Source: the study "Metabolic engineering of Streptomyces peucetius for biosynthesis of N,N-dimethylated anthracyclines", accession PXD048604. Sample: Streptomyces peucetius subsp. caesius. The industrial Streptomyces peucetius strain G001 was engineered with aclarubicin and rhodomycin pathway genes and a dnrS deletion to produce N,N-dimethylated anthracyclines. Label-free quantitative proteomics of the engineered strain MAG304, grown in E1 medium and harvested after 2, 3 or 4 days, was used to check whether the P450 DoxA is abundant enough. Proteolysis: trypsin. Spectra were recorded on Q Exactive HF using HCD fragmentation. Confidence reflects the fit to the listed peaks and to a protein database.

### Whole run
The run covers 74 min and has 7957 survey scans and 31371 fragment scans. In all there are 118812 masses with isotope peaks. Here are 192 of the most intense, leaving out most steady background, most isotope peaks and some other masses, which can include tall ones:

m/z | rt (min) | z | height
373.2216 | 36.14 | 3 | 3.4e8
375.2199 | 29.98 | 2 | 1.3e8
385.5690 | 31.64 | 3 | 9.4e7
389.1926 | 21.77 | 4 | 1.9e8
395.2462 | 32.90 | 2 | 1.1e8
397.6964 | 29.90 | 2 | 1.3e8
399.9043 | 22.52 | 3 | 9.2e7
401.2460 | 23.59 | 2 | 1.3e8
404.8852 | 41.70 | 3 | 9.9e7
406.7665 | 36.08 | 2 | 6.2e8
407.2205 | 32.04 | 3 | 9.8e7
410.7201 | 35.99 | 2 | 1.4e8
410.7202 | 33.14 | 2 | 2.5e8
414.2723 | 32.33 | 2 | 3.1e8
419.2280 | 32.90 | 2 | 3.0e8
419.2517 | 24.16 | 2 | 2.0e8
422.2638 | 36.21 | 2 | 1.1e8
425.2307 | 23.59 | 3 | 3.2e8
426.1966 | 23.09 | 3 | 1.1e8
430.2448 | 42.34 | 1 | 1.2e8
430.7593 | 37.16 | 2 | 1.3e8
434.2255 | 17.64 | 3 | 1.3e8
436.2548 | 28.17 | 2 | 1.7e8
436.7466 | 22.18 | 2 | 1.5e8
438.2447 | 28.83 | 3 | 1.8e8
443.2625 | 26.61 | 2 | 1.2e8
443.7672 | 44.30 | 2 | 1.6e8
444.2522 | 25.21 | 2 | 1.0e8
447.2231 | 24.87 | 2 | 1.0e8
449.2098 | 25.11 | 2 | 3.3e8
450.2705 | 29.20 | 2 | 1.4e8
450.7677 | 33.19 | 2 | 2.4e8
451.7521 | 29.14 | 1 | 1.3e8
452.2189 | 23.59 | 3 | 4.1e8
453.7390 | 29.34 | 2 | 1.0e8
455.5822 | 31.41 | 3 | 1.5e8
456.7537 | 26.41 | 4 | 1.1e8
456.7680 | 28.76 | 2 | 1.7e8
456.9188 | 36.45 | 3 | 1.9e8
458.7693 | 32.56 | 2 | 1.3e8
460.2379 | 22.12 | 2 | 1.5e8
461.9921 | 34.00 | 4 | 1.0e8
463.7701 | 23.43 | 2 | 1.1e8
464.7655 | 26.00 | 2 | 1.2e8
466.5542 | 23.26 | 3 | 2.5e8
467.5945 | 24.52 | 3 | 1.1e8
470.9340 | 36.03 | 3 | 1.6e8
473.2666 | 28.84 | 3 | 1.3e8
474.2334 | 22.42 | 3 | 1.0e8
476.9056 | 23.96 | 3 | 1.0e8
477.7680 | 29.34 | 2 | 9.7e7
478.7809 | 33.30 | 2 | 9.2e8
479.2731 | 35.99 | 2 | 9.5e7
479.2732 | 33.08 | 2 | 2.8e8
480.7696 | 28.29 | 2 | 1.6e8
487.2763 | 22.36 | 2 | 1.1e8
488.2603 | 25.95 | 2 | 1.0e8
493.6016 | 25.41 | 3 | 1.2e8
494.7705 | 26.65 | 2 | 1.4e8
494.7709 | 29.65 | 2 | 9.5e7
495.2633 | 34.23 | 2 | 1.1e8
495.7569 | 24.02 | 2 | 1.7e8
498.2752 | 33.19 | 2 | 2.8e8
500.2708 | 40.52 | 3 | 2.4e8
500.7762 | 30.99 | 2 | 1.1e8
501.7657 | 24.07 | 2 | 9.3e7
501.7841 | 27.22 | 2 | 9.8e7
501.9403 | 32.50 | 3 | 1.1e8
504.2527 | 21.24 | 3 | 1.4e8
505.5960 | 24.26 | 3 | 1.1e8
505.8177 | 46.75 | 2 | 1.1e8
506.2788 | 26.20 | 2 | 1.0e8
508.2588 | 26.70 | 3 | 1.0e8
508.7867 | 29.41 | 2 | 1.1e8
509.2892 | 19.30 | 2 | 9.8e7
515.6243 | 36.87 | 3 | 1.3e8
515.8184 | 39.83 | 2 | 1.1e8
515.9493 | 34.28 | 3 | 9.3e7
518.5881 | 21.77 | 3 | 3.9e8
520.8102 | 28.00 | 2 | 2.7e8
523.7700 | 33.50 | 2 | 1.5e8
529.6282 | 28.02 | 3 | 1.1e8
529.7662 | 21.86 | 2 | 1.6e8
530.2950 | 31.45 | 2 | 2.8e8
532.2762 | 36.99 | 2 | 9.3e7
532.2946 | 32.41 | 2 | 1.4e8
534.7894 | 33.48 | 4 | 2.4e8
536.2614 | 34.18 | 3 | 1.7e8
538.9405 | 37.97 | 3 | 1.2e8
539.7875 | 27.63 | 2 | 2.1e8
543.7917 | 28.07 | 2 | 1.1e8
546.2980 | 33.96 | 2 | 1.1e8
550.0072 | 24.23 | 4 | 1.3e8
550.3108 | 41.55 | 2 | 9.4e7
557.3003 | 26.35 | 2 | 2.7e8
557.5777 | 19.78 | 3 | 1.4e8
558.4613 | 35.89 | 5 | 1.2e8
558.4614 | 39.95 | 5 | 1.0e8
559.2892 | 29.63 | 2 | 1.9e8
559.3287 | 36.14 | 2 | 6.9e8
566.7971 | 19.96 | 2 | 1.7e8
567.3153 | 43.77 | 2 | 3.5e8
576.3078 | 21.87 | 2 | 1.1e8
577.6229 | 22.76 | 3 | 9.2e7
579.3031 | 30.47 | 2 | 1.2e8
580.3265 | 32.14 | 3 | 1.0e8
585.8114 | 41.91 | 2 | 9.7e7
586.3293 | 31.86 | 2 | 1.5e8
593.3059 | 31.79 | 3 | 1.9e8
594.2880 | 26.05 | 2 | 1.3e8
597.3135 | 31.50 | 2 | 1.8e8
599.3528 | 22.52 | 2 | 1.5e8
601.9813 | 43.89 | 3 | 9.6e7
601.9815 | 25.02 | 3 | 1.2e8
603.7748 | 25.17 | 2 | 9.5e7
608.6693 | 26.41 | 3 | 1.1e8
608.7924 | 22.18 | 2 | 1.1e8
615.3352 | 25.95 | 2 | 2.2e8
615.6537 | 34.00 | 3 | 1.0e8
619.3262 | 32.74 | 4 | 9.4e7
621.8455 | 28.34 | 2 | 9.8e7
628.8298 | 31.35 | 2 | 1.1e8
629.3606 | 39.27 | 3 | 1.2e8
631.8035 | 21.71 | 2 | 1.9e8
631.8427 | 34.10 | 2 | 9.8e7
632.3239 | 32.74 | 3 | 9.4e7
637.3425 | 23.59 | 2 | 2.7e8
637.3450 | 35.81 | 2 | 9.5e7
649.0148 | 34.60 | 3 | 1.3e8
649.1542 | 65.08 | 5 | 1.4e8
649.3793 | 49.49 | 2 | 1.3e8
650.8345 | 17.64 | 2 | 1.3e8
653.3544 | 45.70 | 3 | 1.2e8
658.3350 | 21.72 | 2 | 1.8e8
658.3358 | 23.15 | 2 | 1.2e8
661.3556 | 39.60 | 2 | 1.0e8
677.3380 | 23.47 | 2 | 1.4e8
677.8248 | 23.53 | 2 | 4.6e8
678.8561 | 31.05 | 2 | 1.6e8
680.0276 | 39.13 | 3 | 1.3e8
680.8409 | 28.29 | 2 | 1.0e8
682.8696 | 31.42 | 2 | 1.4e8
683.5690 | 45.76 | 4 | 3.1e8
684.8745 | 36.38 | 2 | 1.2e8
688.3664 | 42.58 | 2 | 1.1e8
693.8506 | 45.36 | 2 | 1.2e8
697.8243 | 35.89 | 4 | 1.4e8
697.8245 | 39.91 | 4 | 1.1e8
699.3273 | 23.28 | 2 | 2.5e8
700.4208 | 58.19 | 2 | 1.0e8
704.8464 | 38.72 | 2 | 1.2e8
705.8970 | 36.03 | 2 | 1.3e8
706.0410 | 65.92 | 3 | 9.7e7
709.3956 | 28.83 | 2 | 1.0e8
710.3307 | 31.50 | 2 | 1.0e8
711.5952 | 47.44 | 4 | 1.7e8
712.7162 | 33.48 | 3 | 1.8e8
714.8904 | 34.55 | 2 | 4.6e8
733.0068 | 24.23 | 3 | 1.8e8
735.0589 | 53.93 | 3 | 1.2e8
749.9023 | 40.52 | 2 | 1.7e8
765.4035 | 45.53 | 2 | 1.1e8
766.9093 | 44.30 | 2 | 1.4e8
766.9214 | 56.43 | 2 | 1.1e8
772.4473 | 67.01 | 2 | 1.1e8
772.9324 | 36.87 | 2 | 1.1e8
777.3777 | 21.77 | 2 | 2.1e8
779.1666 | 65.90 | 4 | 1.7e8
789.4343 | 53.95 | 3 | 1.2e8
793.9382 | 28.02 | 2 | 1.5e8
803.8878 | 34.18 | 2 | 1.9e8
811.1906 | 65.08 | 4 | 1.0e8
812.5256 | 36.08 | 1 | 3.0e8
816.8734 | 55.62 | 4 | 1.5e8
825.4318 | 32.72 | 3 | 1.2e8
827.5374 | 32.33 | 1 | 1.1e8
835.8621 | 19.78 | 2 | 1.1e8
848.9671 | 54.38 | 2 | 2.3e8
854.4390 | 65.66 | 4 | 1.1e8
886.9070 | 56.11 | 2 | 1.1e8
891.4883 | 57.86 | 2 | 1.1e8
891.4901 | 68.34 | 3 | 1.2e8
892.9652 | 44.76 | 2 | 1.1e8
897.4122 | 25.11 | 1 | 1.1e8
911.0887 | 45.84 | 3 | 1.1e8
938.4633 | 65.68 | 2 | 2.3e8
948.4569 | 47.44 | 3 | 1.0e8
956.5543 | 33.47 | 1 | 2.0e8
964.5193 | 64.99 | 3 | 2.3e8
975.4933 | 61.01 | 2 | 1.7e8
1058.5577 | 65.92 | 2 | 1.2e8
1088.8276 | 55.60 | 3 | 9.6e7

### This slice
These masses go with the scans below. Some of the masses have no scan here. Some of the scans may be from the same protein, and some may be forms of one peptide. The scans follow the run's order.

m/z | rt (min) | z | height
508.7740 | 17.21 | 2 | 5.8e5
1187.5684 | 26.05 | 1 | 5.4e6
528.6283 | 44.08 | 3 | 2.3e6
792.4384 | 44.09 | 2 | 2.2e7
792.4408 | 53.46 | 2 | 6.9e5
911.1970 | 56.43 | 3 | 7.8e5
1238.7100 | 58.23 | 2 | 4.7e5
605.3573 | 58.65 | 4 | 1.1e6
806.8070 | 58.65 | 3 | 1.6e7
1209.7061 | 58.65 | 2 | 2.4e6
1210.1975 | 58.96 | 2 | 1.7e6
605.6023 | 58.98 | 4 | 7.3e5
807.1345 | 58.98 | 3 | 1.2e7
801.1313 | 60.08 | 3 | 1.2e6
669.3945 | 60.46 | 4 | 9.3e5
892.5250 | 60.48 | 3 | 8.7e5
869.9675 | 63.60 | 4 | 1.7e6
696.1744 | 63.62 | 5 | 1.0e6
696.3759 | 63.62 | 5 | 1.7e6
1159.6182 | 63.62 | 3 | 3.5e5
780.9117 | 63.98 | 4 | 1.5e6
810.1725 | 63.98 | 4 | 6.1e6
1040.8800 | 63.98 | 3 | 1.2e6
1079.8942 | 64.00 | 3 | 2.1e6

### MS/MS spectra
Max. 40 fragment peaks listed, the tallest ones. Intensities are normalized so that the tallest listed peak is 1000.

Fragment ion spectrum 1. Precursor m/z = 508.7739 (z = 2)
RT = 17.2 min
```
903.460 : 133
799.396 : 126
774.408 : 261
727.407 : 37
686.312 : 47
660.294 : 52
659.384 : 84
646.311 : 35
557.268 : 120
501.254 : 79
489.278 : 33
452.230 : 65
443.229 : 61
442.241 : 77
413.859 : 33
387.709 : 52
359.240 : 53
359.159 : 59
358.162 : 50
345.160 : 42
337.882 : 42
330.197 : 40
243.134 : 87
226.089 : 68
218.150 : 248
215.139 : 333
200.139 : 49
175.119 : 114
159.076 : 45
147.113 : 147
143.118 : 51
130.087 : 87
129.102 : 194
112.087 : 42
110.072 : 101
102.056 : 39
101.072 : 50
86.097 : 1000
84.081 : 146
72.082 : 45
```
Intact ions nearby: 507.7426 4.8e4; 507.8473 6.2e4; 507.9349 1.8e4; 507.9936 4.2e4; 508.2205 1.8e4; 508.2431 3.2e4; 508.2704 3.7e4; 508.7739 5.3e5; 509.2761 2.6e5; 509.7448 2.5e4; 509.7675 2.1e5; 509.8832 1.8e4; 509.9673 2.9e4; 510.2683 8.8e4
Assignment: IEDAVRN(+0.98)AK (very strong)
Protein: Chaperonin GroEL (groL, A0ABY6I7C9)
Fragment annotation:
147.113: y1
218.150: y2
489.278: y4
659.384: y6
330.197: y6^2+
774.408: y7
387.709: y7^2+
903.460: y8
452.230: y8^2+
243.134: b2
358.162: b3
799.396: b7
129.102: y1-H2O
130.087: y1-NH3
200.139: y2-H2O
443.229: y8-H2O^2+
215.139: a2
442.241: DAVR internal
72.082: imm. V
84.081: imm. K-NH3
86.097: imm. L/I
102.056: imm. E
112.087: imm. R-NH3

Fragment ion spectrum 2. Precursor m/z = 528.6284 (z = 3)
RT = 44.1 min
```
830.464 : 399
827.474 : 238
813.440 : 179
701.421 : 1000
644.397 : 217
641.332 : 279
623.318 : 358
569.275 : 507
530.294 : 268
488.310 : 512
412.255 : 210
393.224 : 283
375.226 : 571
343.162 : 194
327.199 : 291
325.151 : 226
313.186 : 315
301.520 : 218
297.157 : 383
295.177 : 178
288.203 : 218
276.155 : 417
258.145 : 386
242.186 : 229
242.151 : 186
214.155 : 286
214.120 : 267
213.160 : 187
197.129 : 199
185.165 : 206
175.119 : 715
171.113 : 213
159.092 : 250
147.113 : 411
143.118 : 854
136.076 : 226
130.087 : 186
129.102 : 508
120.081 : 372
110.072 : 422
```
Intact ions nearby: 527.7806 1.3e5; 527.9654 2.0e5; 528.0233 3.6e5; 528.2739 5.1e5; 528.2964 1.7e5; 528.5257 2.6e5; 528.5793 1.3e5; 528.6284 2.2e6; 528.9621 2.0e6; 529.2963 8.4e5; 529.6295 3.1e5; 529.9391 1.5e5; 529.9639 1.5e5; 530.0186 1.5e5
Assignment: QIAVN(+0.98)GGLEGGVIVEK (strong)
Protein: Chaperonin GroEL (groL, A0ABY6I7C9)
Fragment annotation:
147.113: y1
276.155: y2
375.226: y3
488.310: y4
644.397: y6
701.421: y7
830.464: y8
242.151: b2
313.186: b3
412.255: b4
641.332: b7
129.102: y1-H2O
130.087: y1-NH3
258.145: y2-H2O
813.440: y8-NH3
295.177: b3-H2O
623.318: b7-H2O
214.155: a2
143.118: AV-CO internal
171.113: AV internal
185.165: VI-CO internal
213.160: VI internal
214.120: GGV internal
343.162: AVN(+0.98)G internal

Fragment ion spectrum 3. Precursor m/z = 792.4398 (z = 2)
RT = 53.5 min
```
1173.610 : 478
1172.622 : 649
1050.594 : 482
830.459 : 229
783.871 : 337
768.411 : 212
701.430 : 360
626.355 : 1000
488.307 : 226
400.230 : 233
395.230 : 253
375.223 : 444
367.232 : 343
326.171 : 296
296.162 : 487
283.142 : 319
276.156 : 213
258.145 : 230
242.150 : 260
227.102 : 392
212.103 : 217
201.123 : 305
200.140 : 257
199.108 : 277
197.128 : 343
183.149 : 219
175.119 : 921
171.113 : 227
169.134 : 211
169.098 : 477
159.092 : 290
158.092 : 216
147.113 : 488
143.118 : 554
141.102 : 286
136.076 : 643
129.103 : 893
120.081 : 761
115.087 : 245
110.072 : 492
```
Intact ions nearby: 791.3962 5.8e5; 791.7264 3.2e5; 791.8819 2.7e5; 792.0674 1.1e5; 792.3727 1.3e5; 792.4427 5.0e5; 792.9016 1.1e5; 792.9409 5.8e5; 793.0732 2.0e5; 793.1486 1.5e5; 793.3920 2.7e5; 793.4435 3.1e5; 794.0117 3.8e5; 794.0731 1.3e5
The same neutral mass as scan 2, in a different charge state, but 9 min later. Shared peaks include scan 2's b2, y1, y2, y3, y4, y7 and y8.
Assignment: QIAVN(+0.98)GGLEGGVIVEK (strong)
Protein: Chaperonin GroEL (groL, A0ABY6I7C9)
Fragment annotation:
147.113: y1
276.156: y2
375.223: y3
488.307: y4
701.430: y7
830.459: y8
1172.622: y12
242.150: b2
129.103: y1-H2O
258.145: y2-H2O
296.162: b3-NH3
395.230: b4-NH3

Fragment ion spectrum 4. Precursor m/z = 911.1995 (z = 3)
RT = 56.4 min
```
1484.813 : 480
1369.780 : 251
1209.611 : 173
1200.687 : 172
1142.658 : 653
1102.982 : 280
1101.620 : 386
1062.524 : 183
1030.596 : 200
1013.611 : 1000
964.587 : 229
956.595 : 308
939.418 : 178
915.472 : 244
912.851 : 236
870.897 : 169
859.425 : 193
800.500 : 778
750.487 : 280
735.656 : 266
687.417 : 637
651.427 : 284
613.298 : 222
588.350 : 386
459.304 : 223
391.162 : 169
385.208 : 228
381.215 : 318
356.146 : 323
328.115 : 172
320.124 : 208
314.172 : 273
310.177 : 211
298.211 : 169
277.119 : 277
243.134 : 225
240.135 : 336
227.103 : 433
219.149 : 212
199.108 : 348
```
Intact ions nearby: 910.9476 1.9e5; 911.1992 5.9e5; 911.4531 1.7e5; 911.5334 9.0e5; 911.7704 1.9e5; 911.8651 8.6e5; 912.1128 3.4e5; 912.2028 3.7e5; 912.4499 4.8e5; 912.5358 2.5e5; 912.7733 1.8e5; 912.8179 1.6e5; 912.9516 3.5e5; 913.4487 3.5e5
Assignment: no confident match

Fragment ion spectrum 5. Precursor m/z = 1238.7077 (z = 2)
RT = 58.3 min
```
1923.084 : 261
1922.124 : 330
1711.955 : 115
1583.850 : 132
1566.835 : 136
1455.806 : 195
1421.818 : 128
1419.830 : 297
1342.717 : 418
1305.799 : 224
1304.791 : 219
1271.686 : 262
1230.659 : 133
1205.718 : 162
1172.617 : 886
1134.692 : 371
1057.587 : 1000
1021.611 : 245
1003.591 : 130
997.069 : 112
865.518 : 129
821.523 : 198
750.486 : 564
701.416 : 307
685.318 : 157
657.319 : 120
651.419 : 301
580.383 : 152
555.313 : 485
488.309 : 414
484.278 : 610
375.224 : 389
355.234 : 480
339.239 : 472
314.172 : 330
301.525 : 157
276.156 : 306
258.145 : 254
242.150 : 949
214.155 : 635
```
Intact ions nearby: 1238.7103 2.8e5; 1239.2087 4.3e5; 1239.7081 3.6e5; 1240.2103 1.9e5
Assignment: LALEAPLK(+58.01)QIAVNGGLEGGVIVEK (very weak)
Protein: Chaperonin GroEL (groL, A0ABY6I7C9), if the peptide is right
Fragment annotation:
276.156: y2
375.224: y3
488.309: y4
701.416: y7
1057.587: y11
1305.799: b12
1419.830: b13
258.145: y2-H2O
314.172: ALE internal

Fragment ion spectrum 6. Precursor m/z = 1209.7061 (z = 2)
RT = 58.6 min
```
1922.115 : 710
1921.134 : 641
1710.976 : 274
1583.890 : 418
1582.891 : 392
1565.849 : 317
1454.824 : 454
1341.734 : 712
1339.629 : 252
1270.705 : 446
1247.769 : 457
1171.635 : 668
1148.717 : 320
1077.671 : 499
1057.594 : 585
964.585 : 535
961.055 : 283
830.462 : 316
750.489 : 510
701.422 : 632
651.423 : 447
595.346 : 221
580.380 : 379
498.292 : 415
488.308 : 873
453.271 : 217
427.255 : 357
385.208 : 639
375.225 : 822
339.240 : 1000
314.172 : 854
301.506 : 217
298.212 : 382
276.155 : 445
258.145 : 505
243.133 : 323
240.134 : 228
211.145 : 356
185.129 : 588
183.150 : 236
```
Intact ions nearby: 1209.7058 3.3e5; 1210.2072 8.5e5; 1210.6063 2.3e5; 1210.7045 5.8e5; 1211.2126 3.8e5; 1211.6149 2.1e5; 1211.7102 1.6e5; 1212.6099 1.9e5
Compared with scan 3, this peptide measures about 834.53 Da heavier. Shared peaks include scan 3's y2, y3, y4, y7 and y8.
Assignment: LALEAPLKQIAVNGGLEGGVIVEK (very strong)
Protein: Chaperonin GroEL (groL, A0ABY6I7C9)
Fragment annotation:
276.155: y2
375.225: y3
488.308: y4
701.422: y7
830.462: y8
1057.594: y11
1171.635: y12
1270.705: y13
1341.734: y14
1454.824: y15
1582.891: y16
1710.976: y17
1921.134: y19
961.055: y19^2+
185.129: b2
298.212: b3
427.255: b4
498.292: b5
595.346: b6
964.585: b9
1077.671: b10
1148.717: b11
1247.769: b12
258.145: y2-H2O
1565.849: y16-NH3
183.150: PL-CO internal
211.145: PL internal
243.133: LE internal
314.172: ALE internal
339.240: PLK internal
385.208: ALEA internal
580.380: PLKQI internal
651.423: PLKQIA internal
1583.890: y16 13C

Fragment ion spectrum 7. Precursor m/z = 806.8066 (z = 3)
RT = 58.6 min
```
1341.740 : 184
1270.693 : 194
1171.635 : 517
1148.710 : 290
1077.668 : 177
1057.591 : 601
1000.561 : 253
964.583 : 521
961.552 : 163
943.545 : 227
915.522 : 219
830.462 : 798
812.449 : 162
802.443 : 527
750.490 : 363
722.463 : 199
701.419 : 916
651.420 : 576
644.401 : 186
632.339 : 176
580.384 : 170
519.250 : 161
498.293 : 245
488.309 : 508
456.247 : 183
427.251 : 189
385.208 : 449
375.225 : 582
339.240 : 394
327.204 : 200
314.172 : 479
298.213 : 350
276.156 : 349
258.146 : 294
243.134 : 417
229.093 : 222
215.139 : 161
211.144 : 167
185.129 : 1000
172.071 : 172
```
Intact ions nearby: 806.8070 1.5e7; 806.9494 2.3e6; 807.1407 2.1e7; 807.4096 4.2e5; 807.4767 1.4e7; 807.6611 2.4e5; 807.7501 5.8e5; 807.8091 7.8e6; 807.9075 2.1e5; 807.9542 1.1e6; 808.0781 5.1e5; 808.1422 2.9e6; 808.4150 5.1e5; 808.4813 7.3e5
The same neutral mass as scan 6, at another charge and at about the same time. Recurring here: that scan's y3, y4, y7, y8, y11, y12, y13 and y14.
Assignment: LALEAPLKQIAVNGGLEGGVIVEK (very strong)
Protein: Chaperonin GroEL (groL, A0ABY6I7C9)
Fragment annotation:
276.156: y2
375.225: y3
488.309: y4
644.401: y6
701.419: y7
830.462: y8
943.545: y9
1000.561: y10
1057.591: y11
1171.635: y12
1270.693: y13
1341.740: y14
185.129: b2
298.213: b3
427.251: b4
498.293: b5
964.583: b9
1077.668: b10
1148.710: b11
258.146: y2-H2O
812.449: y8-H2O
172.071: NG internal
211.144: PL internal
215.139: LE-CO internal
229.093: NGG internal
243.134: LE internal
314.172: ALE internal
327.204: GGVI internal
339.240: PLK internal
385.208: ALEA internal
580.384: PLKQI internal
651.420: PLKQIA internal

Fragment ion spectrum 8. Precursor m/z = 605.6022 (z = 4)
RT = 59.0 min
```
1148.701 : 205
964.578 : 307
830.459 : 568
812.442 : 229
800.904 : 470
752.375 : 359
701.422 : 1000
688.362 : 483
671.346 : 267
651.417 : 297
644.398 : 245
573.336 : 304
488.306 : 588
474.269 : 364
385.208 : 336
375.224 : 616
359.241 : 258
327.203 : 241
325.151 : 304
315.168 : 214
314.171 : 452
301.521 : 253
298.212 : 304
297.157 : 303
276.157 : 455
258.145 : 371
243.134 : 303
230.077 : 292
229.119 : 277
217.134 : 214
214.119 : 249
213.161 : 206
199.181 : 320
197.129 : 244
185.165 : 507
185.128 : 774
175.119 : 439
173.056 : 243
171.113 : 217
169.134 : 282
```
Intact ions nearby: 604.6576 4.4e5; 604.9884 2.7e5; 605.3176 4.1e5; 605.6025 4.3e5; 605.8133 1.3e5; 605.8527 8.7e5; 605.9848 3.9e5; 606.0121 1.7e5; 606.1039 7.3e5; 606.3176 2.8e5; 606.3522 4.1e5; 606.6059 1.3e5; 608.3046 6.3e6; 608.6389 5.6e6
Relative to scan 7, the neutral mass is about 0.98 Da heavier. Shared peaks include scan 7's b9, b11, y2, y3, y4, y6, y7 and y8.
Assignment: LALEAPLKQIAVN(+0.98)GGLEGGVIVEK (strong)
Protein: Chaperonin GroEL (groL, A0ABY6I7C9)
Fragment annotation:
276.157: y2
375.224: y3
488.306: y4
644.398: y6
701.422: y7
830.459: y8
185.128: b2
298.212: b3
964.578: b9
1148.701: b11
258.145: y2-H2O
812.442: y8-H2O
214.119: GGV internal
230.077: N(+0.98)GG internal
314.171: ALE internal
327.203: GGVI internal
385.208: ALEA internal
651.417: PLKQIA internal

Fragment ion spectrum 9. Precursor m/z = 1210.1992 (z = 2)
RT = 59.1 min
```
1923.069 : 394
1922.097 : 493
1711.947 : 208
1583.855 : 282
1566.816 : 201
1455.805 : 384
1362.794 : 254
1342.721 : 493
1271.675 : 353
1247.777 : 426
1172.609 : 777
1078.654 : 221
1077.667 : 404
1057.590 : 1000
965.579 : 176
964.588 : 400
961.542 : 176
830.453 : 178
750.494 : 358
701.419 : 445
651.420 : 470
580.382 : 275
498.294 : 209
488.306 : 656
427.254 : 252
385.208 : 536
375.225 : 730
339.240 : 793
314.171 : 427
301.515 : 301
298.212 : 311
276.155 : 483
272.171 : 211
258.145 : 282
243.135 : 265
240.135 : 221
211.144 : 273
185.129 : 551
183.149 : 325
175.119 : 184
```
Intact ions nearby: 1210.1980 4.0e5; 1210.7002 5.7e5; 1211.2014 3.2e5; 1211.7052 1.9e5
Same neutral mass as scan 8, at another charge and at about the same time. The peaks in common include scan 8's b2, b3, b9, y2, y3, y4, y7 and y8.
Assignment: LALEAPLKQIAVN(+0.98)GGLEGGVIVEK (very strong)
Protein: Chaperonin GroEL (groL, A0ABY6I7C9)
Fragment annotation:
276.155: y2
375.225: y3
488.306: y4
701.419: y7
830.453: y8
1057.590: y11
1172.609: y12
1271.675: y13
1342.721: y14
1455.805: y15
1583.855: y16
1711.947: y17
1922.097: y19
961.542: y19^2+
185.129: b2
298.212: b3
427.254: b4
498.294: b5
964.588: b9
1077.667: b10
1247.777: b12
1362.794: b13
258.145: y2-H2O
1566.816: y16-NH3
183.149: PL-CO internal
211.144: PL internal
243.135: LE internal
314.171: ALE internal
339.240: PLK internal
385.208: ALEA internal
580.382: PLKQI internal
651.420: PLKQIA internal

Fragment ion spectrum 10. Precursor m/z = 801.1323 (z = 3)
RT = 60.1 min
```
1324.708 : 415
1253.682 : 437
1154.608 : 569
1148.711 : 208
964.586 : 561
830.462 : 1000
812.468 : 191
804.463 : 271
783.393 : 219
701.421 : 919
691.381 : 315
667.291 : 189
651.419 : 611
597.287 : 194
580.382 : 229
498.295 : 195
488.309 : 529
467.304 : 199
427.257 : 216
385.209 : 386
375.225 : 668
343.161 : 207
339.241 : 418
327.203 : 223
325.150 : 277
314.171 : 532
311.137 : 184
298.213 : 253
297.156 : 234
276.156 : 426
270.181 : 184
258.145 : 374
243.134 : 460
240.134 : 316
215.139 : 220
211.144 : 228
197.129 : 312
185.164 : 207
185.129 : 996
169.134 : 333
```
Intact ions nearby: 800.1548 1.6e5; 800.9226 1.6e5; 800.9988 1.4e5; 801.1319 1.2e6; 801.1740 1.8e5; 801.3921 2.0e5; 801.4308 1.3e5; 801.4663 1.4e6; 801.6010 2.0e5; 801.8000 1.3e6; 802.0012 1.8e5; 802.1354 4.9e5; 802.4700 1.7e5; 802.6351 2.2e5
Relative to scan 6, the neutral mass is about 17.02 Da lighter. The peaks in common include scan 6's b5, b9, b11, y2, y3, y4, y7 and y8. Shifted by that mass: scan 6's y12 to 1154.608, y13 to 1253.682, y14 to 1324.708.
Assignment: LALEAPLKQIAVN(-17.03)GGLEGGVIVEK (moderate)
Protein: Chaperonin GroEL (groL, A0ABY6I7C9), if the peptide is right
Fragment annotation:
276.156: y2
375.225: y3
488.309: y4
701.421: y7
830.462: y8
1154.608: y12
1253.682: y13
1324.708: y14
185.129: b2
298.213: b3
427.257: b4
498.295: b5
964.586: b9
1148.711: b11
258.145: y2-H2O
211.144: PL internal
215.139: LE-CO internal
243.134: LE internal
270.181: GVI internal
311.137: VN(-17.03)GG internal
314.171: ALE internal
325.150: AVN(-17.03)G internal
327.203: GGVI internal
339.241: PLK internal
343.161: EGGV internal
385.209: ALEA internal
580.382: PLKQI internal
651.419: PLKQIA internal

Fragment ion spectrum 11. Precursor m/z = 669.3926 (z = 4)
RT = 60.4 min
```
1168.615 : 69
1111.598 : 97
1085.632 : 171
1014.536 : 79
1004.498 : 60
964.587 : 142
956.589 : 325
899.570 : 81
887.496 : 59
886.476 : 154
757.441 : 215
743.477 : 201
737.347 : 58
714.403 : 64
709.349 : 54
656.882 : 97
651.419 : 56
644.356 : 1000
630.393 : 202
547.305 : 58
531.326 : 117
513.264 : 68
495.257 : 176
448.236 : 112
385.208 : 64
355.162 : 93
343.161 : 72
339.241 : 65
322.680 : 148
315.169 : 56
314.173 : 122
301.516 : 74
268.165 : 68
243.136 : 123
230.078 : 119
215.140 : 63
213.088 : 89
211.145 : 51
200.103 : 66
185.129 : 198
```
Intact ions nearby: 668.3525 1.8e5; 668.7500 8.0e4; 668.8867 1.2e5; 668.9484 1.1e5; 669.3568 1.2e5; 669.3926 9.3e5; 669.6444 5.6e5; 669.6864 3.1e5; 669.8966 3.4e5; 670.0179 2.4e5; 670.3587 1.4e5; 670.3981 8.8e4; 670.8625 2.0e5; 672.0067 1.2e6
Relative to scan 9, the neutral mass is about 255.16 Da heavier. Shared peaks include scan 9's b2 and b9. Moved by the same mass: that scan's y2 to 531.326 (y4 here), y3 to 630.393 (y5 here), y4 to 743.477 (y6 here), y7 to 956.589 (y9 here), y8 to 1085.632 (y10 here).
Assignment: LALEAPLKQIAVN(+0.98)GGLEGGVIVEKVR (strong)
Protein: Chaperonin GroEL (groL, A0ABY6I7C9)
Fragment annotation:
531.326: y4
630.393: y5
743.477: y6
899.570: y8
956.589: y9
1085.632: y10
656.882: y13^2+
714.403: y14^2+
185.129: b2
964.587: b9
230.078: N(+0.98)GG internal
314.173: ALE internal
339.241: PLK internal
343.161: AVN(+0.98)G internal
385.208: ALEA internal
651.419: PLKQIA internal

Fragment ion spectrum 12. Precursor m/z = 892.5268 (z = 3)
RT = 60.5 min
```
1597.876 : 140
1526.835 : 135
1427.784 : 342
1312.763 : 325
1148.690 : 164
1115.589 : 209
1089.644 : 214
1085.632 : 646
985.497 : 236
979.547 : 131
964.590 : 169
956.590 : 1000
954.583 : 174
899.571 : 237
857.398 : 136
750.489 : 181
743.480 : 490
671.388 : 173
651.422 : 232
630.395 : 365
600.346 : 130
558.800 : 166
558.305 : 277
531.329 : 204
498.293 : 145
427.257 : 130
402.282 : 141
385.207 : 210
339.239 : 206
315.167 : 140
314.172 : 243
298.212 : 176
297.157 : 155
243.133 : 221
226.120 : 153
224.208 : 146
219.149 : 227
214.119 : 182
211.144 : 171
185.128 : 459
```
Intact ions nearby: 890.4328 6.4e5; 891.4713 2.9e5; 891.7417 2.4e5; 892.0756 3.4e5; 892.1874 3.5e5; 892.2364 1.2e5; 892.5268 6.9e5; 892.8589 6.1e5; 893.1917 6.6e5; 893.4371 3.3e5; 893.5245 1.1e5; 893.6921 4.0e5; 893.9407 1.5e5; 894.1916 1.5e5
Assignment: LALEAPLKQIAVN(+0.98)GGLEGGVIVEKVR at M+1 (strong)
Protein: Chaperonin GroEL (groL, A0ABY6I7C9)
Fragment annotation:
402.282: y3
531.329: y4
630.395: y5
743.480: y6
899.571: y8
956.590: y9
1085.632: y10
1312.763: y13
1427.784: y14
1526.835: y15
1597.876: y16
185.128: b2
298.212: b3
427.257: b4
498.293: b5
964.590: b9
1148.690: b11
211.144: PL internal
214.119: GGV internal
243.133: LE internal
314.172: ALE internal
339.239: PLK internal
385.207: ALEA internal
651.422: PLKQIA internal

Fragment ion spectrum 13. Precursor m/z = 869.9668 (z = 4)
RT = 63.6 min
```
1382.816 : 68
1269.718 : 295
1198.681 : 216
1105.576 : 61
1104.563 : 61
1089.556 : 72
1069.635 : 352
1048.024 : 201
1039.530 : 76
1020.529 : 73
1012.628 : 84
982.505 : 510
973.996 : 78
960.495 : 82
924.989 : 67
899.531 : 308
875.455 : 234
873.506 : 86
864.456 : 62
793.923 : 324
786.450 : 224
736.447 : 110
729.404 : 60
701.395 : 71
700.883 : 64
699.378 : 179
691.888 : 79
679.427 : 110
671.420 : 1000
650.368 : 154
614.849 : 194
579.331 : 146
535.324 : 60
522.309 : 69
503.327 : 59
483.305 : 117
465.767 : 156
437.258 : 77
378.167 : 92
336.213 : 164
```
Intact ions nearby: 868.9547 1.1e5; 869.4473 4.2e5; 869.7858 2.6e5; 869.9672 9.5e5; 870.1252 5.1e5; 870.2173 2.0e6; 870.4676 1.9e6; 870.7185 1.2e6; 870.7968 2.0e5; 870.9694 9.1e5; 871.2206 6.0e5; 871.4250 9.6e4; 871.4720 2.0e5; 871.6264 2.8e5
Assignment: VRNLPVGHGLNAATGEYVDMIAEGIIDPAKVTR (very strong)
Protein: Chaperonin GroEL (groL, A0ABY6I7C9)
Fragment annotation:
503.327: y4
671.420: y6
336.213: y6^2+
786.450: y7
899.531: y8
1069.635: y10
535.324: y10^2+
1198.681: y11
1269.718: y12
1089.556: y20^2+
483.305: b4
679.427: b6
736.447: b7
873.506: b8
437.258: b8^2+
465.767: b9^2+
522.309: b10^2+
579.331: b11^2+
614.849: b12^2+
650.368: b13^2+
729.404: b15^2+
793.923: b16^2+
875.455: b17^2+
924.989: b18^2+
982.505: b19^2+
1048.024: b20^2+
1104.563: b21^2+
691.888: b14-H2O^2+
973.996: b19-NH3^2+
378.167: YVD internal

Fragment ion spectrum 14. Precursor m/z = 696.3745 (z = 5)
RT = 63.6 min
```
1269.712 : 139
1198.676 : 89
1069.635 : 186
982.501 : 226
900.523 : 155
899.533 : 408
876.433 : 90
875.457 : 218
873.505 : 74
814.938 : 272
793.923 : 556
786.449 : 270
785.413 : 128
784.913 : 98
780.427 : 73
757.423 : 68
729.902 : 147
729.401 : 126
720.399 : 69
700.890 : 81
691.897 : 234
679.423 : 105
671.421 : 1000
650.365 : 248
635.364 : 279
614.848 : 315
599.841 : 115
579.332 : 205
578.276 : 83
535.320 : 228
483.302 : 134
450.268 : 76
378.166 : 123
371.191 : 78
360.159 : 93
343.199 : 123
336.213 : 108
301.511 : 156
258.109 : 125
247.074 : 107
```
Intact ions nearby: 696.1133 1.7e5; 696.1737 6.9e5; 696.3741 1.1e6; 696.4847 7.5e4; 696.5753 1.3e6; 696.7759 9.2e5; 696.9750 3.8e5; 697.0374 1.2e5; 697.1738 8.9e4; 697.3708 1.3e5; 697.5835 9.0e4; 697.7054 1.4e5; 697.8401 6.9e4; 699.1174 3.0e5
Assignment: VRNLPVGHGLNAATGEYVDMIAEGIIDPAKVTR at M+1 (very strong)
Protein: Chaperonin GroEL (groL, A0ABY6I7C9)
Fragment annotation:
671.421: y6
336.213: y6^2+
786.449: y7
899.533: y8
450.268: y8^2+
1069.635: y10
535.320: y10^2+
1198.676: y11
599.841: y11^2+
1269.712: y12
635.364: y12^2+
691.897: y13^2+
757.423: y14^2+
814.938: y15^2+
483.302: b4
679.423: b6
873.505: b8
579.332: b11^2+
614.848: b12^2+
650.365: b13^2+
700.890: b14^2+
729.401: b15^2+
793.923: b16^2+
875.457: b17^2+
982.501: b19^2+
720.399: b15-H2O^2+
784.913: b16-H2O^2+
785.413: b16-NH3^2+
247.074: DM internal
258.109: AEG internal
360.159: DMI internal
371.191: IAEG internal
378.166: YVD internal
729.902: b15^2+ 13C

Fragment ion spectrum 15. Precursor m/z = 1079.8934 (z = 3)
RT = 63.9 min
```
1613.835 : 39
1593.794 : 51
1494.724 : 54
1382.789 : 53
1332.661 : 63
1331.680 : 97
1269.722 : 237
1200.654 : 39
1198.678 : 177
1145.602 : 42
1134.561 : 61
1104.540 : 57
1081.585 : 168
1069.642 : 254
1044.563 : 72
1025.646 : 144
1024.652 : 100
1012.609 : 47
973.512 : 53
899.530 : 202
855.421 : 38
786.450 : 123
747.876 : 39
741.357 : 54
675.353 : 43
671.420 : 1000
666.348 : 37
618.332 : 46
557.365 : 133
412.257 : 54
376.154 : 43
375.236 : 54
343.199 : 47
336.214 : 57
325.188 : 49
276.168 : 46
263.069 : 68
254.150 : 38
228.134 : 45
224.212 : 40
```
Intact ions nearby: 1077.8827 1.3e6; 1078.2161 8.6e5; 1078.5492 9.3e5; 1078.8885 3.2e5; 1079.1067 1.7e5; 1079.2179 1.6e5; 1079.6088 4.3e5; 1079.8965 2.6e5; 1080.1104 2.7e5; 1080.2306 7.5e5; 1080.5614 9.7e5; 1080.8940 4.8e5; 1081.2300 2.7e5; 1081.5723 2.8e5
Against scan 13, this peptide measures about 239.18 Da lighter. Shared peaks include scan 13's y6, y6^2+, y7, y8, y10, y11 and y12.
Assignment: NLPVGHGLNAATGEYVDM(+15.99)IAEGIIDPAKVTR (very strong)
Protein: Chaperonin GroEL (groL, A0ABY6I7C9)
Fragment annotation:
276.168: y2
375.236: y3
671.420: y6
336.214: y6^2+
786.450: y7
899.530: y8
1012.609: y9
1069.642: y10
1198.678: y11
1269.722: y12
1382.789: y13
228.134: b2
325.188: b3
618.332: b6
675.353: b7
973.512: b10
1044.563: b11
1145.602: b12
1331.680: b14
666.348: b14^2+
1494.724: b15
747.876: b15^2+
1593.794: b16
1332.661: b26^2+
1104.540: b22-H2O^2+
254.150: PVG internal
263.069: DM(+15.99) internal
376.154: DM(+15.99)I internal

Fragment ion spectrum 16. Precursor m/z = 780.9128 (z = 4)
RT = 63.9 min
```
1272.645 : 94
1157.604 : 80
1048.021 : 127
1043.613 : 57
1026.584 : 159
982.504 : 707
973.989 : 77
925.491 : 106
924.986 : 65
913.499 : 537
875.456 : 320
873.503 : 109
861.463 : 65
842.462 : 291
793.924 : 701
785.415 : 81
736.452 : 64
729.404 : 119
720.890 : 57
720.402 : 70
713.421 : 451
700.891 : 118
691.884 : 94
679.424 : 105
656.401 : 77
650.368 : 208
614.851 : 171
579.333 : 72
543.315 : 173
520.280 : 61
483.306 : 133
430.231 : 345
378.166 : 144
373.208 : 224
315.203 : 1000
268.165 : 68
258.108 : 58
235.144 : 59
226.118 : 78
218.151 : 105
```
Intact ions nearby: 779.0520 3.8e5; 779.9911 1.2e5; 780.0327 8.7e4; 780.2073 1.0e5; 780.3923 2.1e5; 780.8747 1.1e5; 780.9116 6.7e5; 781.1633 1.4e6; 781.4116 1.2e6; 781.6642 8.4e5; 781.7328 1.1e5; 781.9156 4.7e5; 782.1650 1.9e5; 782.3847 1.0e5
Against scan 13, this peptide measures about 356.22 Da lighter. Shared peaks include that scan's b12^2+, b13^2+, b15^2+, b16^2+, b17^2+, b18^2+, b19^2+ and b20^2+. Moved by the same mass: that scan's y6 to 315.203 (y3 here), y7 to 430.231 (y4 here), y8 to 543.315 (y5 here), y10 to 713.421 (y7 here), y11 to 842.462 (y8 here).
Assignment: VRNLPVGHGLNAATGEYVDMIAEGIIDPAK (very strong)
Protein: Chaperonin GroEL (groL, A0ABY6I7C9)
Fragment annotation:
218.151: y2
315.203: y3
430.231: y4
543.315: y5
656.401: y6
713.421: y7
842.462: y8
913.499: y9
1026.584: y10
1272.645: y12
483.306: b4
679.424: b6
736.452: b7
873.503: b8
1043.613: b10
579.333: b11^2+
614.851: b12^2+
650.368: b13^2+
700.891: b14^2+
729.404: b15^2+
793.924: b16^2+
875.456: b17^2+
924.986: b18^2+
982.504: b19^2+
1048.021: b20^2+
691.884: b14-H2O^2+
720.402: b15-H2O^2+
720.890: b15-NH3^2+
785.415: b16-NH3^2+
973.989: b19-NH3^2+
258.108: AEG internal
378.166: YVD internal
925.491: b18^2+ 13C

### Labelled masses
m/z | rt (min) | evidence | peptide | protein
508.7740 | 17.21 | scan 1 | IEDAVRN(+0.98)AK | groL
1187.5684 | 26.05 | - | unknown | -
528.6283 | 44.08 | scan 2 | QIAVN(+0.98)GGLEGGVIVEK | groL
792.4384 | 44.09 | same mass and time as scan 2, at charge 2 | QIAVN(+0.98)GGLEGGVIVEK | groL
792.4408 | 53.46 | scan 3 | QIAVN(+0.98)GGLEGGVIVEK | groL
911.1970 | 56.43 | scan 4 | unknown | -
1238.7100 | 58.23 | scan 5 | LALEAPLK(+58.01)QIAVNGGLEGGVIVEK (only a guess) | groL, if the peptide is right
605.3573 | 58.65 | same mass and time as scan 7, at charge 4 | LALEAPLKQIAVNGGLEGGVIVEK | groL
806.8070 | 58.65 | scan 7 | LALEAPLKQIAVNGGLEGGVIVEK | groL
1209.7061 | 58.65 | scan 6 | LALEAPLKQIAVNGGLEGGVIVEK | groL
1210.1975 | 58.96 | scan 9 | LALEAPLKQIAVN(+0.98)GGLEGGVIVEK | groL
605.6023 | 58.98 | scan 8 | LALEAPLKQIAVN(+0.98)GGLEGGVIVEK | groL
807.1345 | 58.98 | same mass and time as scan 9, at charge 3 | LALEAPLKQIAVN(+0.98)GGLEGGVIVEK | groL
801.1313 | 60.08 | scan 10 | LALEAPLKQIAVN(-17.03)GGLEGGVIVEK (uncertain) | groL, if the peptide is right
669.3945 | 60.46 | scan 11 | LALEAPLKQIAVN(+0.98)GGLEGGVIVEKVR | groL
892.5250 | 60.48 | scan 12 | LALEAPLKQIAVN(+0.98)GGLEGGVIVEKVR at M+1 | groL
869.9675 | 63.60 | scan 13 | VRNLPVGHGLNAATGEYVDMIAEGIIDPAKVTR | groL
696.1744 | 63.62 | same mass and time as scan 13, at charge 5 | VRNLPVGHGLNAATGEYVDMIAEGIIDPAKVTR | groL
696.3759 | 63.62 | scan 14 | VRNLPVGHGLNAATGEYVDMIAEGIIDPAKVTR at M+1 | groL
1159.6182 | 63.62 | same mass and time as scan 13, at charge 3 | VRNLPVGHGLNAATGEYVDMIAEGIIDPAKVTR | groL
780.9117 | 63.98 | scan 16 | VRNLPVGHGLNAATGEYVDMIAEGIIDPAK | groL
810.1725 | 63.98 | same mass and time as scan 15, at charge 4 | NLPVGHGLNAATGEYVDM(+15.99)IAEGIIDPAKVTR | groL
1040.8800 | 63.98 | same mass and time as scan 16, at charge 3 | VRNLPVGHGLNAATGEYVDMIAEGIIDPAK | groL
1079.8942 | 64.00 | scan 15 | NLPVGHGLNAATGEYVDM(+15.99)IAEGIIDPAKVTR | groL

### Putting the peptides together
- Scans 1, 2, 3, 6, 7, 8, 9, 11, 12, 13, 14, 15 and 16: 7 peptides of Chaperonin GroEL (groL, A0ABY6I7C9). These scans cover residues 394-402 and 442-498 of its 540 residues. Scans 5 and 10 may belong here too.